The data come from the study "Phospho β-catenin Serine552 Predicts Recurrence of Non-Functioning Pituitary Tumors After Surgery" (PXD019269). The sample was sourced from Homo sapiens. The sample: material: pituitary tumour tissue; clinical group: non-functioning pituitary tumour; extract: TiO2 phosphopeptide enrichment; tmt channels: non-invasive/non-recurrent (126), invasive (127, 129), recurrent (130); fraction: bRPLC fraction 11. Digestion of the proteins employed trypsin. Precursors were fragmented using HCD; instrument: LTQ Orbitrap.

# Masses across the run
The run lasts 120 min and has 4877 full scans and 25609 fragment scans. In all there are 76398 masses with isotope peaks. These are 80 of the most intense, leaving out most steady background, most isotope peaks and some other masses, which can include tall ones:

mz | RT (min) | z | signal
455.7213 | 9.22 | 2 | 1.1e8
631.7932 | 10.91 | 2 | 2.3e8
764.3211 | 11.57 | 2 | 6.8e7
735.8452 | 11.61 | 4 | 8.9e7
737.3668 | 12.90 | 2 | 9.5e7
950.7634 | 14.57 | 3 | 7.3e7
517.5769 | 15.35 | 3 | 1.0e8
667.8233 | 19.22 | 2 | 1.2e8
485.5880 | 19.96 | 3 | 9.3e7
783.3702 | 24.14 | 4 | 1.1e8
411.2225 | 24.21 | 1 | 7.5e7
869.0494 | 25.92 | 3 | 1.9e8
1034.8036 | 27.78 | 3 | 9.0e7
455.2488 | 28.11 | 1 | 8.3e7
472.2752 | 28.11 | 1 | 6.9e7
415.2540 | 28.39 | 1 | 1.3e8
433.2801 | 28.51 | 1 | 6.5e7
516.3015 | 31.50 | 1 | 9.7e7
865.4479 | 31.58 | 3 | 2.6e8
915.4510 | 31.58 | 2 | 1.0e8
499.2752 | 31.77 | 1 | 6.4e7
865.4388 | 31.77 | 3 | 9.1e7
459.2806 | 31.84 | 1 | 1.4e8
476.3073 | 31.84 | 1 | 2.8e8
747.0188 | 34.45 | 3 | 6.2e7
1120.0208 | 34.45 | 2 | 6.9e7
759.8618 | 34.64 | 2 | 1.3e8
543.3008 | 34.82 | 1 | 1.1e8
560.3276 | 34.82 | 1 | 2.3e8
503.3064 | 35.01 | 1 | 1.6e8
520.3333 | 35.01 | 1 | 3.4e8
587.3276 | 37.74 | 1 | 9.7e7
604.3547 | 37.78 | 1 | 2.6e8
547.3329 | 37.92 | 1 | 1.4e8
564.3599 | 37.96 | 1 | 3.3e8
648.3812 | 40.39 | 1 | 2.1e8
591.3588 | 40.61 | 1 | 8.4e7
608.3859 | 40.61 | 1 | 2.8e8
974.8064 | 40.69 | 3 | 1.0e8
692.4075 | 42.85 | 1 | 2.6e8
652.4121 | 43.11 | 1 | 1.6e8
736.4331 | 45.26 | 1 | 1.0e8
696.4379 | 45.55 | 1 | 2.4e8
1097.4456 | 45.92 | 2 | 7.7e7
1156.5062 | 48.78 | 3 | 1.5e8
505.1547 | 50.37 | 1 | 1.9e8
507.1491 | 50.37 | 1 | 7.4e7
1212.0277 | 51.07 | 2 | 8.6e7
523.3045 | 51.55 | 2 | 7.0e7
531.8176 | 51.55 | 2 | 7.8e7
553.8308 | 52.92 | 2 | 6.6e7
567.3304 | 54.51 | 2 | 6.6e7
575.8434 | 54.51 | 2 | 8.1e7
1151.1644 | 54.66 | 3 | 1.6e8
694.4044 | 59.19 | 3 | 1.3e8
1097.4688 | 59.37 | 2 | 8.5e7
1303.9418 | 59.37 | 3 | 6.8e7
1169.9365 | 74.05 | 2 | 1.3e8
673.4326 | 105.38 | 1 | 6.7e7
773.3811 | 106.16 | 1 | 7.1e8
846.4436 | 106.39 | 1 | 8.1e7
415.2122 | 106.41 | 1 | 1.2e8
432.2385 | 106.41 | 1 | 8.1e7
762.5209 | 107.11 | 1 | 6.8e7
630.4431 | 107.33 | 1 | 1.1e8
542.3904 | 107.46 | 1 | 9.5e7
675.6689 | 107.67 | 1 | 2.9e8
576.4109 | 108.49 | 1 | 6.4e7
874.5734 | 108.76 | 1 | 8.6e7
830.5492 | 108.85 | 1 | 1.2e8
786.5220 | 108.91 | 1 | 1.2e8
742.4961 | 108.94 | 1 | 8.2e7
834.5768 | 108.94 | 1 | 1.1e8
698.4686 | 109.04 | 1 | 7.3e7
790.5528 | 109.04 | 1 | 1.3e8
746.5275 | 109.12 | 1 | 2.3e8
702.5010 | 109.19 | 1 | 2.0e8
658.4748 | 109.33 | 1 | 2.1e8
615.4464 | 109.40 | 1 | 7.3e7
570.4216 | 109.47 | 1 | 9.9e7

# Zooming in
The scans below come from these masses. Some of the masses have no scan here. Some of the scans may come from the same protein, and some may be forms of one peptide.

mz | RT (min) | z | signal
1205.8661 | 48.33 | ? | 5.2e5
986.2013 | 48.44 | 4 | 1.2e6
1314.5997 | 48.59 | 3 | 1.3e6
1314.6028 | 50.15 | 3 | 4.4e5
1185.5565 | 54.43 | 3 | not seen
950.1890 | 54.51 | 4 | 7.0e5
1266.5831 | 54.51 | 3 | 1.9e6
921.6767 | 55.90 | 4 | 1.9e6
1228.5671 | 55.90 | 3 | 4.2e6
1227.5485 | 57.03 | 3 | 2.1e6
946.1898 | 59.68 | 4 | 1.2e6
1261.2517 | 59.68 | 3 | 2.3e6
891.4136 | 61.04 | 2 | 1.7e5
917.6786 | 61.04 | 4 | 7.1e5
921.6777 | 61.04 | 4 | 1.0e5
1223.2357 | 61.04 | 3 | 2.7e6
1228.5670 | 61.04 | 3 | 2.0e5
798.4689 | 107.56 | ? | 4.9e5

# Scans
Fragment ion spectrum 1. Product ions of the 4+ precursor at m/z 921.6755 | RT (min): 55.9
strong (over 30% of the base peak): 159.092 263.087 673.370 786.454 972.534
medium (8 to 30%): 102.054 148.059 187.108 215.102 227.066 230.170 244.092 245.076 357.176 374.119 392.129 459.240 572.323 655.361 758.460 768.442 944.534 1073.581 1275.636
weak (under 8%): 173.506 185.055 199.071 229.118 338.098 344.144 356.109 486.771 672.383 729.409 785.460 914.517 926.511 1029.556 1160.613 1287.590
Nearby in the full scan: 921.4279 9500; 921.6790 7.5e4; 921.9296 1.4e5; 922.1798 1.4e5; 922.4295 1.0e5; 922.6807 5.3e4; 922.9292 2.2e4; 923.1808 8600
Fragment assignments: 148.059 -> y(1) | 263.087 -> y(2) | 392.129 -> y(3) | 459.240 -> b(2) | 572.323 -> b(3) | 673.370 -> b(4) | 786.454 -> b(5) | 972.534 -> b(6) | 1073.581 -> b(7) | 1160.613 -> b(8) | 1275.636 -> b(9) | 245.076 -> y(2)-H2O | 374.119 -> y(3)-H2O | 655.361 -> b(4)-H2O | 768.442 -> b(5)-H2O | 758.460 -> a(5) | 944.534 -> a(6) | 187.108 -> internal DV-CO | 215.102 -> internal DV | 229.118 -> internal VE | 244.092 -> internal QD | 344.144 -> internal DVE | 357.176 -> internal LQD | 672.383 -> internal NK(+229.16)EA | 729.409 -> internal EQNK(+229.16) | 102.054 -> imm E | 159.092 -> imm W | 230.170 -> tag ion
Leading candidate: (+229.16)-DNLTLWTSDM(+15.99)QGDGEEQNK(+229.16)EALQDVEDE
Conf.: 0.90
Protein: 14-3-3 protein epsilon (YWHAE, P62258)

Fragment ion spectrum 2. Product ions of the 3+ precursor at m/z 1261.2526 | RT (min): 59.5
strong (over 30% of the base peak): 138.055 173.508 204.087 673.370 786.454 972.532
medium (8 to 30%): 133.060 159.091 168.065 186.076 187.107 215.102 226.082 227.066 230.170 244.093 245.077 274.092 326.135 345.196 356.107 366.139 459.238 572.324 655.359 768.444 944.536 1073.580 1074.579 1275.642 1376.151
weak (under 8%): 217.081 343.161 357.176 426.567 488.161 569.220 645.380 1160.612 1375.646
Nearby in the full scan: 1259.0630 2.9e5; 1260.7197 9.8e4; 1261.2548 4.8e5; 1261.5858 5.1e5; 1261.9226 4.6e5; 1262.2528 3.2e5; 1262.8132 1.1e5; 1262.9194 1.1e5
Compared with scan 1, this peptide measures about 98.06 Da heavier. The peaks in common include scan 1's b(2), b(3), b(4), b(5), b(6), b(7), b(8) and b(9).
Fragment assignments: 133.060 -> y(1) | 345.196 -> b(1) | 459.238 -> b(2) | 572.324 -> b(3) | 673.370 -> b(4) | 786.454 -> b(5) | 972.532 -> b(6) | 1073.580 -> b(7) | 1160.612 -> b(8) | 1275.642 -> b(9) | 1375.646 -> b(20)^2 | 244.093 -> y(2)-H2O | 245.077 -> y(2)-NH3 | 488.161 -> y(4)-H2O | 655.359 -> b(4)-H2O | 768.444 -> b(5)-H2O | 944.536 -> a(6) | 187.107 -> internal DV-CO | 215.102 -> internal DV | 343.161 -> internal QDV | 357.176 -> internal LQD | 159.091 -> imm W | 230.170 -> tag ion | 1074.579 -> b(7) 13C | 1376.151 -> b(20)^2 13C
Leading candidate: (+229.16)-DNLTLWTSDMQGDGEEQNK(+229.16)EALQDVEDEN
Conf.: 0.90
Protein: 14-3-3 protein epsilon (YWHAE, P62258)

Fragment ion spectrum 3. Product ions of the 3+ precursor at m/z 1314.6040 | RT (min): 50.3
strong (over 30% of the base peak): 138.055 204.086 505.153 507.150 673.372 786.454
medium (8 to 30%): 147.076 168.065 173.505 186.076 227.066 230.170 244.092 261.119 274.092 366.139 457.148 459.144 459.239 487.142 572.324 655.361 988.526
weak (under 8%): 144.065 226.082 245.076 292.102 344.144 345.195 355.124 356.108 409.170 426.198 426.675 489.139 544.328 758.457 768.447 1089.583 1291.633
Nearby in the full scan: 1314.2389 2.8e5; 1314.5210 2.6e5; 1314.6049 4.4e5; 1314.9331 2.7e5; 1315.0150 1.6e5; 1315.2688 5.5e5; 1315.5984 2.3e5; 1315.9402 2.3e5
Fragment assignments: 147.076 -> y(1) | 261.119 -> y(2) | 345.195 -> b(1) | 459.239 -> b(2) | 572.324 -> b(3) | 673.372 -> b(4) | 786.454 -> b(5) | 988.526 -> b(6) | 1089.583 -> b(7) | 1291.633 -> b(9) | 244.092 -> y(2)-NH3 | 655.361 -> b(4)-H2O | 768.447 -> b(5)-H2O | 544.328 -> a(3) | 758.457 -> a(5) | 344.144 -> internal DVE | 230.170 -> tag ion
Leading candidate: (+229.16)-DNLTLW(+15.99)TSDM(+15.99)QGDGEEQNK(+229.16)EALQDVEDENQ
Conf.: 0.40
Protein: 14-3-3 protein epsilon (YWHAE, P62258), if the peptide is right

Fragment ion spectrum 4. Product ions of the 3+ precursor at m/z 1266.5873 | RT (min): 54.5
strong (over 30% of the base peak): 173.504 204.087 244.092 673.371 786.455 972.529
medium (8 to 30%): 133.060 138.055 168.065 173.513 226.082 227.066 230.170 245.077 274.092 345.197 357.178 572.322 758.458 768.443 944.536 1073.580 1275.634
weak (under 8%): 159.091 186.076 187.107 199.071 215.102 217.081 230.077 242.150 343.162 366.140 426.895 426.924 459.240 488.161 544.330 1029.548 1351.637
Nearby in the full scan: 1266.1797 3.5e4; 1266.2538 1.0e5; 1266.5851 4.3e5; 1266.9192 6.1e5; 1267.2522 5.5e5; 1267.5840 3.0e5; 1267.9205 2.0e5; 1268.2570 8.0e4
Compared with scan 2, this peptide measures about 16.00 Da heavier. The peaks in common include scan 2's b(2), b(3), b(4), b(5), b(6), b(7), b(9) and y(1).
Fragment assignments: 133.060 -> y(1) | 345.197 -> b(1) | 459.240 -> b(2) | 572.322 -> b(3) | 673.371 -> b(4) | 786.455 -> b(5) | 972.529 -> b(6) | 1073.580 -> b(7) | 1275.634 -> b(9) | 244.092 -> y(2)-H2O | 245.077 -> y(2)-NH3 | 488.161 -> y(4)-H2O | 768.443 -> b(5)-H2O | 544.330 -> a(3) | 758.458 -> a(5) | 944.536 -> a(6) | 187.107 -> internal DV-CO | 215.102 -> internal DV | 230.077 -> internal GDG | 242.150 -> internal LQ | 343.162 -> internal QDV | 357.178 -> internal LQD | 159.091 -> imm W | 230.170 -> tag ion
Leading candidate: (+229.16)-DNLTLWTSDM(+15.99)QGDGEEQNK(+229.16)EALQDVEDEN
Conf.: 0.90
Protein: 14-3-3 protein epsilon (YWHAE, P62258)

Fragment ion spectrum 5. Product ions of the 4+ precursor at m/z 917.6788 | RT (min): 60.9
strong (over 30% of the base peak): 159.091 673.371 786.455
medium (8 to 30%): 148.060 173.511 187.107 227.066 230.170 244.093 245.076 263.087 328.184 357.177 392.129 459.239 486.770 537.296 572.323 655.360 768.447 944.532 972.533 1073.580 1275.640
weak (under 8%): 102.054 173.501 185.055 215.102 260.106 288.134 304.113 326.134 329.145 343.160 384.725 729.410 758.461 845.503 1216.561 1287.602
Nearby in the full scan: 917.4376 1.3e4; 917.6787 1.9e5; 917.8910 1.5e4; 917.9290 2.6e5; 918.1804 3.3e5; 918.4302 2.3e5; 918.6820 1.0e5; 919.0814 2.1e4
Compared with scan 1, the neutral mass is about 15.99 Da lighter. The peaks in common include that scan's b(4), b(5), b(6), b(7), b(9), y(1), y(2) and y(3).
Fragment assignments: 148.060 -> y(1) | 263.087 -> y(2) | 392.129 -> y(3) | 459.239 -> b(2) | 572.323 -> b(3) | 673.371 -> b(4) | 786.455 -> b(5) | 972.533 -> b(6) | 1073.580 -> b(7) | 1275.640 -> b(9) | 245.076 -> y(2)-H2O | 655.360 -> b(4)-H2O | 768.447 -> b(5)-H2O | 758.461 -> a(5) | 187.107 -> internal DV-CO | 215.102 -> internal DV | 244.093 -> internal QD | 260.106 -> internal MQ | 288.134 -> internal WT | 304.113 -> internal TSD | 343.160 -> internal QDV | 357.177 -> internal LQD | 729.410 -> internal EQNK(+229.16) | 102.054 -> imm E | 159.091 -> imm W | 230.170 -> tag ion
Leading candidate: (+229.16)-DNLTLWTSDMQGDGEEQNK(+229.16)EALQDVEDE
Conf.: 0.90
Protein: 14-3-3 protein epsilon (YWHAE, P62258)

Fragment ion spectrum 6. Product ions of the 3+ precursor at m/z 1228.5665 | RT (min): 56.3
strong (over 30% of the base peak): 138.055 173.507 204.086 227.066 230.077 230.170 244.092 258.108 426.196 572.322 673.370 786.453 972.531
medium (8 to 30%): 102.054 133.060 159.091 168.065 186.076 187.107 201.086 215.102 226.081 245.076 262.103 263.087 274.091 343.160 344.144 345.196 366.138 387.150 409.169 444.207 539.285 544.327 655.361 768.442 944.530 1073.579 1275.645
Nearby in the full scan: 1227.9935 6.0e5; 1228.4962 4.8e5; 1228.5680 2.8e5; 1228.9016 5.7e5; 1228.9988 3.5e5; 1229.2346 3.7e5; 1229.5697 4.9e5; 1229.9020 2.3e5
The same neutral mass as scan 1, in a different charge state and at about the same time. Shared peaks include that scan's b(3), b(4), b(5), b(6), b(7), b(9) and y(2).
Fragment assignments: 263.087 -> y(2) | 345.196 -> b(1) | 572.322 -> b(3) | 673.370 -> b(4) | 786.453 -> b(5) | 972.531 -> b(6) | 1073.579 -> b(7) | 1275.645 -> b(9) | 245.076 -> y(2)-H2O | 655.361 -> b(4)-H2O | 768.442 -> b(5)-H2O | 544.327 -> a(3) | 230.077 -> internal GDG | 343.160 -> internal QDV | 344.144 -> internal DVE | 387.150 -> internal EEQ | 102.054 -> imm E | 159.091 -> imm W | 230.170 -> tag ion
Leading candidate: (+229.16)-DNLTLWTSDM(+15.99)QGDGEEQNK(+229.16)EALQDVEDE
Conf.: 0.90
Protein: 14-3-3 protein epsilon (YWHAE, P62258)

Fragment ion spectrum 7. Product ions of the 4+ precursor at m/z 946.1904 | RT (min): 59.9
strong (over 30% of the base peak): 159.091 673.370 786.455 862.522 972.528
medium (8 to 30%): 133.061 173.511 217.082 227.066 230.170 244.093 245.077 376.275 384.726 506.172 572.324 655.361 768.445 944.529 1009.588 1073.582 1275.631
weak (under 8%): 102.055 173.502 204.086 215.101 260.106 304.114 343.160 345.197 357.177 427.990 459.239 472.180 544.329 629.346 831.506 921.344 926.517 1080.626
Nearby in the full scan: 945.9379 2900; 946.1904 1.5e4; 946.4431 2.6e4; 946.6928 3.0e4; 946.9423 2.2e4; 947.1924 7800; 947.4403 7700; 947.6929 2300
The same neutral mass as scan 2, in a different charge state and at about the same time. The peaks in common include scan 2's b(2), b(3), b(4), b(5), b(6), b(7), b(9) and y(1).
Fragment assignments: 133.061 -> y(1) | 506.172 -> y(4) | 345.197 -> b(1) | 459.239 -> b(2) | 572.324 -> b(3) | 673.370 -> b(4) | 786.455 -> b(5) | 972.528 -> b(6) | 1073.582 -> b(7) | 1275.631 -> b(9) | 244.093 -> y(2)-H2O | 245.077 -> y(2)-NH3 | 655.361 -> b(4)-H2O | 768.445 -> b(5)-H2O | 544.329 -> a(3) | 215.101 -> internal DV | 260.106 -> internal MQ | 304.114 -> internal TSD | 343.160 -> internal QDV | 357.177 -> internal LQD | 102.055 -> imm E | 159.091 -> imm W | 230.170 -> tag ion
Leading candidate: (+229.16)-DNLTLWTSDMQGDGEEQNK(+229.16)EALQDVEDEN
Conf.: 0.90
Protein: 14-3-3 protein epsilon (YWHAE, P62258)

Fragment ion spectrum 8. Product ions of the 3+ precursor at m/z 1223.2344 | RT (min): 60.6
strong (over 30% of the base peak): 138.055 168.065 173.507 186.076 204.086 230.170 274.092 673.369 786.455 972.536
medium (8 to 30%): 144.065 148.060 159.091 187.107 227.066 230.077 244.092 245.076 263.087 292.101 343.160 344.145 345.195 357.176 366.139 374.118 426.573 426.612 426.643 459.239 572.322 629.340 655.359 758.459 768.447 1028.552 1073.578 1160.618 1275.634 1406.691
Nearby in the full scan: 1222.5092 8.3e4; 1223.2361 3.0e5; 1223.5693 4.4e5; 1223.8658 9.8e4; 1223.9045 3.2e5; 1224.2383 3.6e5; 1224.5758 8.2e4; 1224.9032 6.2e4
Same neutral mass as scan 5, at another charge and at about the same time. The peaks in common include scan 5's b(3), b(4), b(5), b(6), b(7), b(9), y(1) and y(2).
Fragment assignments: 148.060 -> y(1) | 263.087 -> y(2) | 345.195 -> b(1) | 459.239 -> b(2) | 572.322 -> b(3) | 673.369 -> b(4) | 786.455 -> b(5) | 972.536 -> b(6) | 1073.578 -> b(7) | 1160.618 -> b(8) | 1275.634 -> b(9) | 1406.691 -> b(10) | 245.076 -> y(2)-H2O | 374.118 -> y(3)-H2O | 655.359 -> b(4)-H2O | 768.447 -> b(5)-H2O | 758.459 -> a(5) | 230.077 -> internal GDG | 343.160 -> internal QDV | 344.145 -> internal DVE | 357.176 -> internal LQD | 159.091 -> imm W | 230.170 -> tag ion
Leading candidate: (+229.16)-DNLTLWTSDMQGDGEEQNK(+229.16)EALQDVEDE
Conf.: 0.90
Protein: 14-3-3 protein epsilon (YWHAE, P62258)

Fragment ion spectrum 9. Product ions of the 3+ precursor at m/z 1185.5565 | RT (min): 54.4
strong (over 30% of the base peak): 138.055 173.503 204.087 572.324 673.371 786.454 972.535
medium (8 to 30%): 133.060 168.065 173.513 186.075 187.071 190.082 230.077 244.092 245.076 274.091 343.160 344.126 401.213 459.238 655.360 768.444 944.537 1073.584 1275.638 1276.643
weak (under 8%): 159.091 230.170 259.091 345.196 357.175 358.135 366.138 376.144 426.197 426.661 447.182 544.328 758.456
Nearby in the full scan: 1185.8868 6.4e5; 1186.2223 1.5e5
Against scan 1, the neutral mass is about 129.03 Da lighter. Shared peaks include that scan's b(2), b(3), b(4), b(5), b(6), b(7) and b(9).
Fragment assignments: 345.196 -> b(1) | 459.238 -> b(2) | 572.324 -> b(3) | 673.371 -> b(4) | 786.454 -> b(5) | 972.535 -> b(6) | 1073.584 -> b(7) | 1275.638 -> b(9) | 245.076 -> y(2)-H2O | 655.360 -> b(4)-H2O | 768.444 -> b(5)-H2O | 544.328 -> a(3) | 758.456 -> a(5) | 944.537 -> a(6) | 187.071 -> internal GE | 230.077 -> internal GDG | 244.092 -> internal QD | 259.091 -> internal EE | 343.160 -> internal QDV | 357.175 -> internal LQD | 358.135 -> internal QGDG | 159.091 -> imm W | 230.170 -> tag ion | 1276.643 -> b(9) 13C
Leading candidate: (+229.16)-DNLTLWTSDM(+15.99)QGDGEEQNK(+229.16)EALQDVED
Conf.: 0.90
Protein: 14-3-3 protein epsilon (YWHAE, P62258)

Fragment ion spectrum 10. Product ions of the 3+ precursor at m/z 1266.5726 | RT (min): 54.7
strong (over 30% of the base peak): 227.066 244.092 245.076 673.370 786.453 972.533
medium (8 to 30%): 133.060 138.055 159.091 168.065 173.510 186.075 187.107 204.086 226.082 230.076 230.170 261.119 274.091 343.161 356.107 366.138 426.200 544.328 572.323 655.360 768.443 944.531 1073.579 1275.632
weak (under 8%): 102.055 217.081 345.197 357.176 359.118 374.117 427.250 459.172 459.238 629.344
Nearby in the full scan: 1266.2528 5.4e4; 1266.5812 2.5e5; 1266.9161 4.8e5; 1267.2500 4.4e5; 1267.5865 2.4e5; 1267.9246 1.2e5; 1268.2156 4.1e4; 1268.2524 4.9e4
Same precursor as scan 4 and at about the same time. Recurring here: scan 4's b(2), b(3), b(4), b(5), b(6), b(7), b(9) and y(1).
Fragment assignments: 133.060 -> y(1) | 345.197 -> b(1) | 459.238 -> b(2) | 572.323 -> b(3) | 673.370 -> b(4) | 786.453 -> b(5) | 972.533 -> b(6) | 1073.579 -> b(7) | 1275.632 -> b(9) | 244.092 -> y(2)-H2O | 245.076 -> y(2)-NH3 | 359.118 -> y(3)-H2O | 655.360 -> b(4)-H2O | 768.443 -> b(5)-H2O | 544.328 -> a(3) | 944.531 -> a(6) | 230.076 -> internal GDG | 343.161 -> internal QDV | 356.107 -> internal EDE-H2O | 357.176 -> internal LQD | 374.117 -> internal EDE | 459.172 -> internal DVED | 102.055 -> imm E | 159.091 -> imm W | 230.170 -> tag ion
Leading candidate: (+229.16)-DNLTLWTSDM(+15.99)QGDGEEQNK(+229.16)EALQDVEDEN
Conf.: 0.90
Protein: 14-3-3 protein epsilon (YWHAE, P62258)

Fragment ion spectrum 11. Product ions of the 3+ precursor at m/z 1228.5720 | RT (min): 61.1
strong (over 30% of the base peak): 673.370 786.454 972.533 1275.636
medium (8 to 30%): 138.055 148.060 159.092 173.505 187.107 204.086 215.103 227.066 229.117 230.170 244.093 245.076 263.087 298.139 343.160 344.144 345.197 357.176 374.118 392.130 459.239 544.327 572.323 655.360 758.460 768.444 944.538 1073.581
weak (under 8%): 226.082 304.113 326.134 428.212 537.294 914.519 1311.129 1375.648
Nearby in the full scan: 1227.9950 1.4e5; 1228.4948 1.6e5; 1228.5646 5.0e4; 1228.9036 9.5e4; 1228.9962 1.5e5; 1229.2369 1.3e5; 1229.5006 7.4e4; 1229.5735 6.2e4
Same precursor as scan 6, but 5 min later. Recurring here: that scan's b(1), b(3), b(4), b(5), b(6), b(7), b(9) and y(2).
Fragment assignments: 148.060 -> y(1) | 263.087 -> y(2) | 392.130 -> y(3) | 345.197 -> b(1) | 459.239 -> b(2) | 572.323 -> b(3) | 673.370 -> b(4) | 786.454 -> b(5) | 972.533 -> b(6) | 1073.581 -> b(7) | 1275.636 -> b(9) | 245.076 -> y(2)-H2O | 374.118 -> y(3)-H2O | 655.360 -> b(4)-H2O | 768.444 -> b(5)-H2O | 544.327 -> a(3) | 758.460 -> a(5) | 944.538 -> a(6) | 187.107 -> internal DV-CO | 215.103 -> internal DV | 229.117 -> internal VE | 244.093 -> internal QD | 304.113 -> internal TSD | 326.134 -> internal DVE-H2O | 343.160 -> internal QDV | 344.144 -> internal DVE | 357.176 -> internal LQD | 428.212 -> internal ALQD | 159.092 -> imm W | 230.170 -> tag ion
Leading candidate: (+229.16)-DNLTLWTSDM(+15.99)QGDGEEQNK(+229.16)EALQDVEDE
Conf.: 0.90
Protein: 14-3-3 protein epsilon (YWHAE, P62258)

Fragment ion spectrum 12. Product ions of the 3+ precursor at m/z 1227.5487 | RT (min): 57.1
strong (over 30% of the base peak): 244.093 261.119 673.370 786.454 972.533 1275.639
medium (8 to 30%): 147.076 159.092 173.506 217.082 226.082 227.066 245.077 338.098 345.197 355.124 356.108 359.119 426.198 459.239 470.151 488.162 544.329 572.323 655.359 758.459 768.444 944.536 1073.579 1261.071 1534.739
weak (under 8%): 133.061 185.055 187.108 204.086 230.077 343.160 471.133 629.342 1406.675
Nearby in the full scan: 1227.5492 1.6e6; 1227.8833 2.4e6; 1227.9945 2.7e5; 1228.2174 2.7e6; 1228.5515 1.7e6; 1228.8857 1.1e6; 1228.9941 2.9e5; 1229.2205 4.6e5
Fragment assignments: 147.076 -> y(1) | 261.119 -> y(2) | 230.077 -> b(2) | 343.160 -> b(3) | 1261.071 -> b(20)^2 | 244.093 -> y(2)-NH3 | 488.162 -> y(4)-NH3 | 426.198 -> b(4)-H2O | 359.119 -> internal DEN | 159.092 -> imm W
Leading candidate: DNLTLWTSDMQGDGEEQNK(+229.16)EALQDVEDENQ
Conf.: 0.60
Protein: 14-3-3 protein epsilon (YWHAE, P62258), if the peptide is right

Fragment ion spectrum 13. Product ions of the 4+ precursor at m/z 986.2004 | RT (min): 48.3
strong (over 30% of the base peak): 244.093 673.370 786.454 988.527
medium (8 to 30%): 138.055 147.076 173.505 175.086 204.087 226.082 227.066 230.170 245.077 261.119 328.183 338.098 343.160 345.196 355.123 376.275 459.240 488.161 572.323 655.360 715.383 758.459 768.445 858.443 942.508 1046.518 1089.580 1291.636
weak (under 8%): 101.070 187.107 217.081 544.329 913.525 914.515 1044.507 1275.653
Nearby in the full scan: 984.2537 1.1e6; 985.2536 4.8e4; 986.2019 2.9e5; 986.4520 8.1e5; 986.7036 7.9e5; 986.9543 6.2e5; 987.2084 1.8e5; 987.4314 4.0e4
Fragment assignments: 147.076 -> y(1) | 261.119 -> y(2) | 345.196 -> b(1) | 459.240 -> b(2) | 572.323 -> b(3) | 673.370 -> b(4) | 786.454 -> b(5) | 988.527 -> b(6) | 1089.580 -> b(7) | 1291.636 -> b(9) | 244.093 -> y(2)-NH3 | 488.161 -> y(4)-NH3 | 655.360 -> b(4)-H2O | 768.445 -> b(5)-H2O | 544.329 -> a(3) | 758.459 -> a(5) | 217.081 -> internal ED-CO | 227.066 -> internal ED-H2O | 245.077 -> internal ED | 343.160 -> internal QDV | 101.070 -> imm Q | 230.170 -> tag ion
Leading candidate: (+229.16)-DNLTLW(+15.99)TSDM(+15.99)QGDGEEQNK(+229.16)EALQDVEDENQ
Conf.: 0.40
Protein: 14-3-3 protein epsilon (YWHAE, P62258), if the peptide is right

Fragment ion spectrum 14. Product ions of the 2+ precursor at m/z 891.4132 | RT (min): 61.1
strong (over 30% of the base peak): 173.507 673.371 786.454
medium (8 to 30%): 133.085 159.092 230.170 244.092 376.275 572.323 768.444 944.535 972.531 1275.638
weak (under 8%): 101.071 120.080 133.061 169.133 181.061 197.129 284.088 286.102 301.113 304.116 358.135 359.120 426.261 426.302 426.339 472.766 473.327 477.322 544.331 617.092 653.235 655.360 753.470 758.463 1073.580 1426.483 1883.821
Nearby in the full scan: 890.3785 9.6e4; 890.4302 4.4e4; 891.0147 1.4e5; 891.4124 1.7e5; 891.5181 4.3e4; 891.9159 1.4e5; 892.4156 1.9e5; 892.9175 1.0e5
Relative to scan 8, this peptide measures about 1885.87 Da lighter. The two peak together, so the shorter may have broken off the longer in the ion source. Recurring here: scan 8's b(3), b(4), b(5), b(6), b(7) and b(9).
Fragment assignments: 572.323 -> b(3) | 673.371 -> b(4) | 786.454 -> b(5) | 972.531 -> b(6) | 1073.580 -> b(7) | 1275.638 -> b(9) | 358.135 -> y(4)-H2O | 359.120 -> y(4)-NH3 | 655.360 -> b(4)-H2O | 768.444 -> b(5)-H2O | 544.331 -> a(3) | 758.463 -> a(5) | 944.535 -> a(6) | 286.102 -> internal TSD-H2O | 301.113 -> internal QGD | 304.116 -> internal TSD | 101.071 -> imm Q | 159.092 -> imm W | 230.170 -> tag ion
Leading candidate: (+229.16)-DNLTLWTSDMQGDG
Conf.: 0.90
Protein: 14-3-3 protein epsilon (YWHAE, P62258)

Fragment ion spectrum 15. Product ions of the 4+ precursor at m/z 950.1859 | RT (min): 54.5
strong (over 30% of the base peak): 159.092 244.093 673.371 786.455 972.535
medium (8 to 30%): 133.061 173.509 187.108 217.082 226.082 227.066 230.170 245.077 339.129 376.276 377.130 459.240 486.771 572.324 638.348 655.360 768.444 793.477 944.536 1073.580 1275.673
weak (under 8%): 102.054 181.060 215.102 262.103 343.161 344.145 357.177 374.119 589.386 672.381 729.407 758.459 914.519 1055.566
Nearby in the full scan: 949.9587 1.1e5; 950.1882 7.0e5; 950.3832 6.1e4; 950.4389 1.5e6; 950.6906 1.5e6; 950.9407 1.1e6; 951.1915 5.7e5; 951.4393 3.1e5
The same neutral mass as scan 10, in a different charge state and at about the same time. Shared peaks include scan 10's b(2), b(3), b(4), b(5), b(6), b(7) and y(1).
Fragment assignments: 133.061 -> y(1) | 262.103 -> y(2) | 377.130 -> y(3) | 459.240 -> b(2) | 572.324 -> b(3) | 673.371 -> b(4) | 786.455 -> b(5) | 972.535 -> b(6) | 1073.580 -> b(7) | 244.093 -> y(2)-H2O | 245.077 -> y(2)-NH3 | 655.360 -> b(4)-H2O | 768.444 -> b(5)-H2O | 1055.566 -> b(7)-H2O | 758.459 -> a(5) | 944.536 -> a(6) | 187.108 -> internal DV-CO | 215.102 -> internal DV | 343.161 -> internal QDV | 344.145 -> internal DVE | 357.177 -> internal LQD | 374.119 -> internal EDE | 729.407 -> internal EQNK(+229.16) | 102.054 -> imm E | 159.092 -> imm W | 230.170 -> tag ion
Leading candidate: (+229.16)-DNLTLWTSDM(+15.99)QGDGEEQNK(+229.16)EALQDVEDEN
Conf.: 0.90
Protein: 14-3-3 protein epsilon (YWHAE, P62258)

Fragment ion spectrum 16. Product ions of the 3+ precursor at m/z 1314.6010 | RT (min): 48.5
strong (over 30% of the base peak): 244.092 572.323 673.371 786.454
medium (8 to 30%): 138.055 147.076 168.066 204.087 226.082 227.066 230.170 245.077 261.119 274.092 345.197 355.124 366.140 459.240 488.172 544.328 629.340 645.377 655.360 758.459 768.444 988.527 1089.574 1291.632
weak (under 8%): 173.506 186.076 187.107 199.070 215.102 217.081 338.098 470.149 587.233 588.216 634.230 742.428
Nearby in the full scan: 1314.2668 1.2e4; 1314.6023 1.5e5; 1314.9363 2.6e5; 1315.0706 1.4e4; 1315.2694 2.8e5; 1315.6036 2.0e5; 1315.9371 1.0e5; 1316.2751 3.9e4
Fragment assignments: 147.076 -> y(1) | 261.119 -> y(2) | 634.230 -> y(5) | 345.197 -> b(1) | 459.240 -> b(2) | 572.323 -> b(3) | 673.371 -> b(4) | 786.454 -> b(5) | 988.527 -> b(6) | 1089.574 -> b(7) | 1291.632 -> b(9) | 244.092 -> y(2)-NH3 | 655.360 -> b(4)-H2O | 768.444 -> b(5)-H2O | 544.328 -> a(3) | 645.377 -> a(4) | 758.459 -> a(5) | 187.107 -> internal DV-CO | 215.102 -> internal DV | 217.081 -> internal ED-CO | 227.066 -> internal ED-H2O | 245.077 -> internal ED | 230.170 -> tag ion
Leading candidate: (+229.16)-DNLTLW(+15.99)TSDM(+15.99)QGDGEEQNK(+229.16)EALQDVEDENQ
Conf.: 0.40
Protein: 14-3-3 protein epsilon (YWHAE, P62258), if the peptide is right

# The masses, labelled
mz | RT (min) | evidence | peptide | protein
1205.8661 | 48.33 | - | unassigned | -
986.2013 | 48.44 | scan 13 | (+229.16)-DNLTLW(+15.99)TSDM(+15.99)QGDGEEQNK(+229.16)EALQDVEDENQ (only a guess) | YWHAE, if the peptide is right
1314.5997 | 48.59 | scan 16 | (+229.16)-DNLTLW(+15.99)TSDM(+15.99)QGDGEEQNK(+229.16)EALQDVEDENQ (only a guess) | YWHAE, if the peptide is right
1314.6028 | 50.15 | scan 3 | (+229.16)-DNLTLW(+15.99)TSDM(+15.99)QGDGEEQNK(+229.16)EALQDVEDENQ (only a guess) | YWHAE, if the peptide is right
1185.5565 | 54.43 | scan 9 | (+229.16)-DNLTLWTSDM(+15.99)QGDGEEQNK(+229.16)EALQDVED | YWHAE
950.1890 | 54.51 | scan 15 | (+229.16)-DNLTLWTSDM(+15.99)QGDGEEQNK(+229.16)EALQDVEDEN | YWHAE
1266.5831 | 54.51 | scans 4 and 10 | (+229.16)-DNLTLWTSDM(+15.99)QGDGEEQNK(+229.16)EALQDVEDEN | YWHAE
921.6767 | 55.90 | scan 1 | (+229.16)-DNLTLWTSDM(+15.99)QGDGEEQNK(+229.16)EALQDVEDE | YWHAE
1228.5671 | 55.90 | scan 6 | (+229.16)-DNLTLWTSDM(+15.99)QGDGEEQNK(+229.16)EALQDVEDE | YWHAE
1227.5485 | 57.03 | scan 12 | DNLTLWTSDMQGDGEEQNK(+229.16)EALQDVEDENQ (uncertain) | YWHAE, if the peptide is right
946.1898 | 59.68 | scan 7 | (+229.16)-DNLTLWTSDMQGDGEEQNK(+229.16)EALQDVEDEN | YWHAE
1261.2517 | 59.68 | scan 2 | (+229.16)-DNLTLWTSDMQGDGEEQNK(+229.16)EALQDVEDEN | YWHAE
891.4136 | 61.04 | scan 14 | (+229.16)-DNLTLWTSDMQGDG | YWHAE
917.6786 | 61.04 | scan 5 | (+229.16)-DNLTLWTSDMQGDGEEQNK(+229.16)EALQDVEDE | YWHAE
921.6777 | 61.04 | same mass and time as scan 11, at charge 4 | (+229.16)-DNLTLWTSDM(+15.99)QGDGEEQNK(+229.16)EALQDVEDE | YWHAE
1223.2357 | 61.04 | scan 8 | (+229.16)-DNLTLWTSDMQGDGEEQNK(+229.16)EALQDVEDE | YWHAE
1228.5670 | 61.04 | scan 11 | (+229.16)-DNLTLWTSDM(+15.99)QGDGEEQNK(+229.16)EALQDVEDE | YWHAE
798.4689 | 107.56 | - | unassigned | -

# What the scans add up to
- Scans 1, 2, 4, 5, 6, 7, 8, 9, 10, 11, 14 and 15: 4 peptides of 14-3-3 protein epsilon (YWHAE, P62258). These scans cover residues 226-254 of its 255 residues. Scans 3, 12, 13 and 16 may belong here too.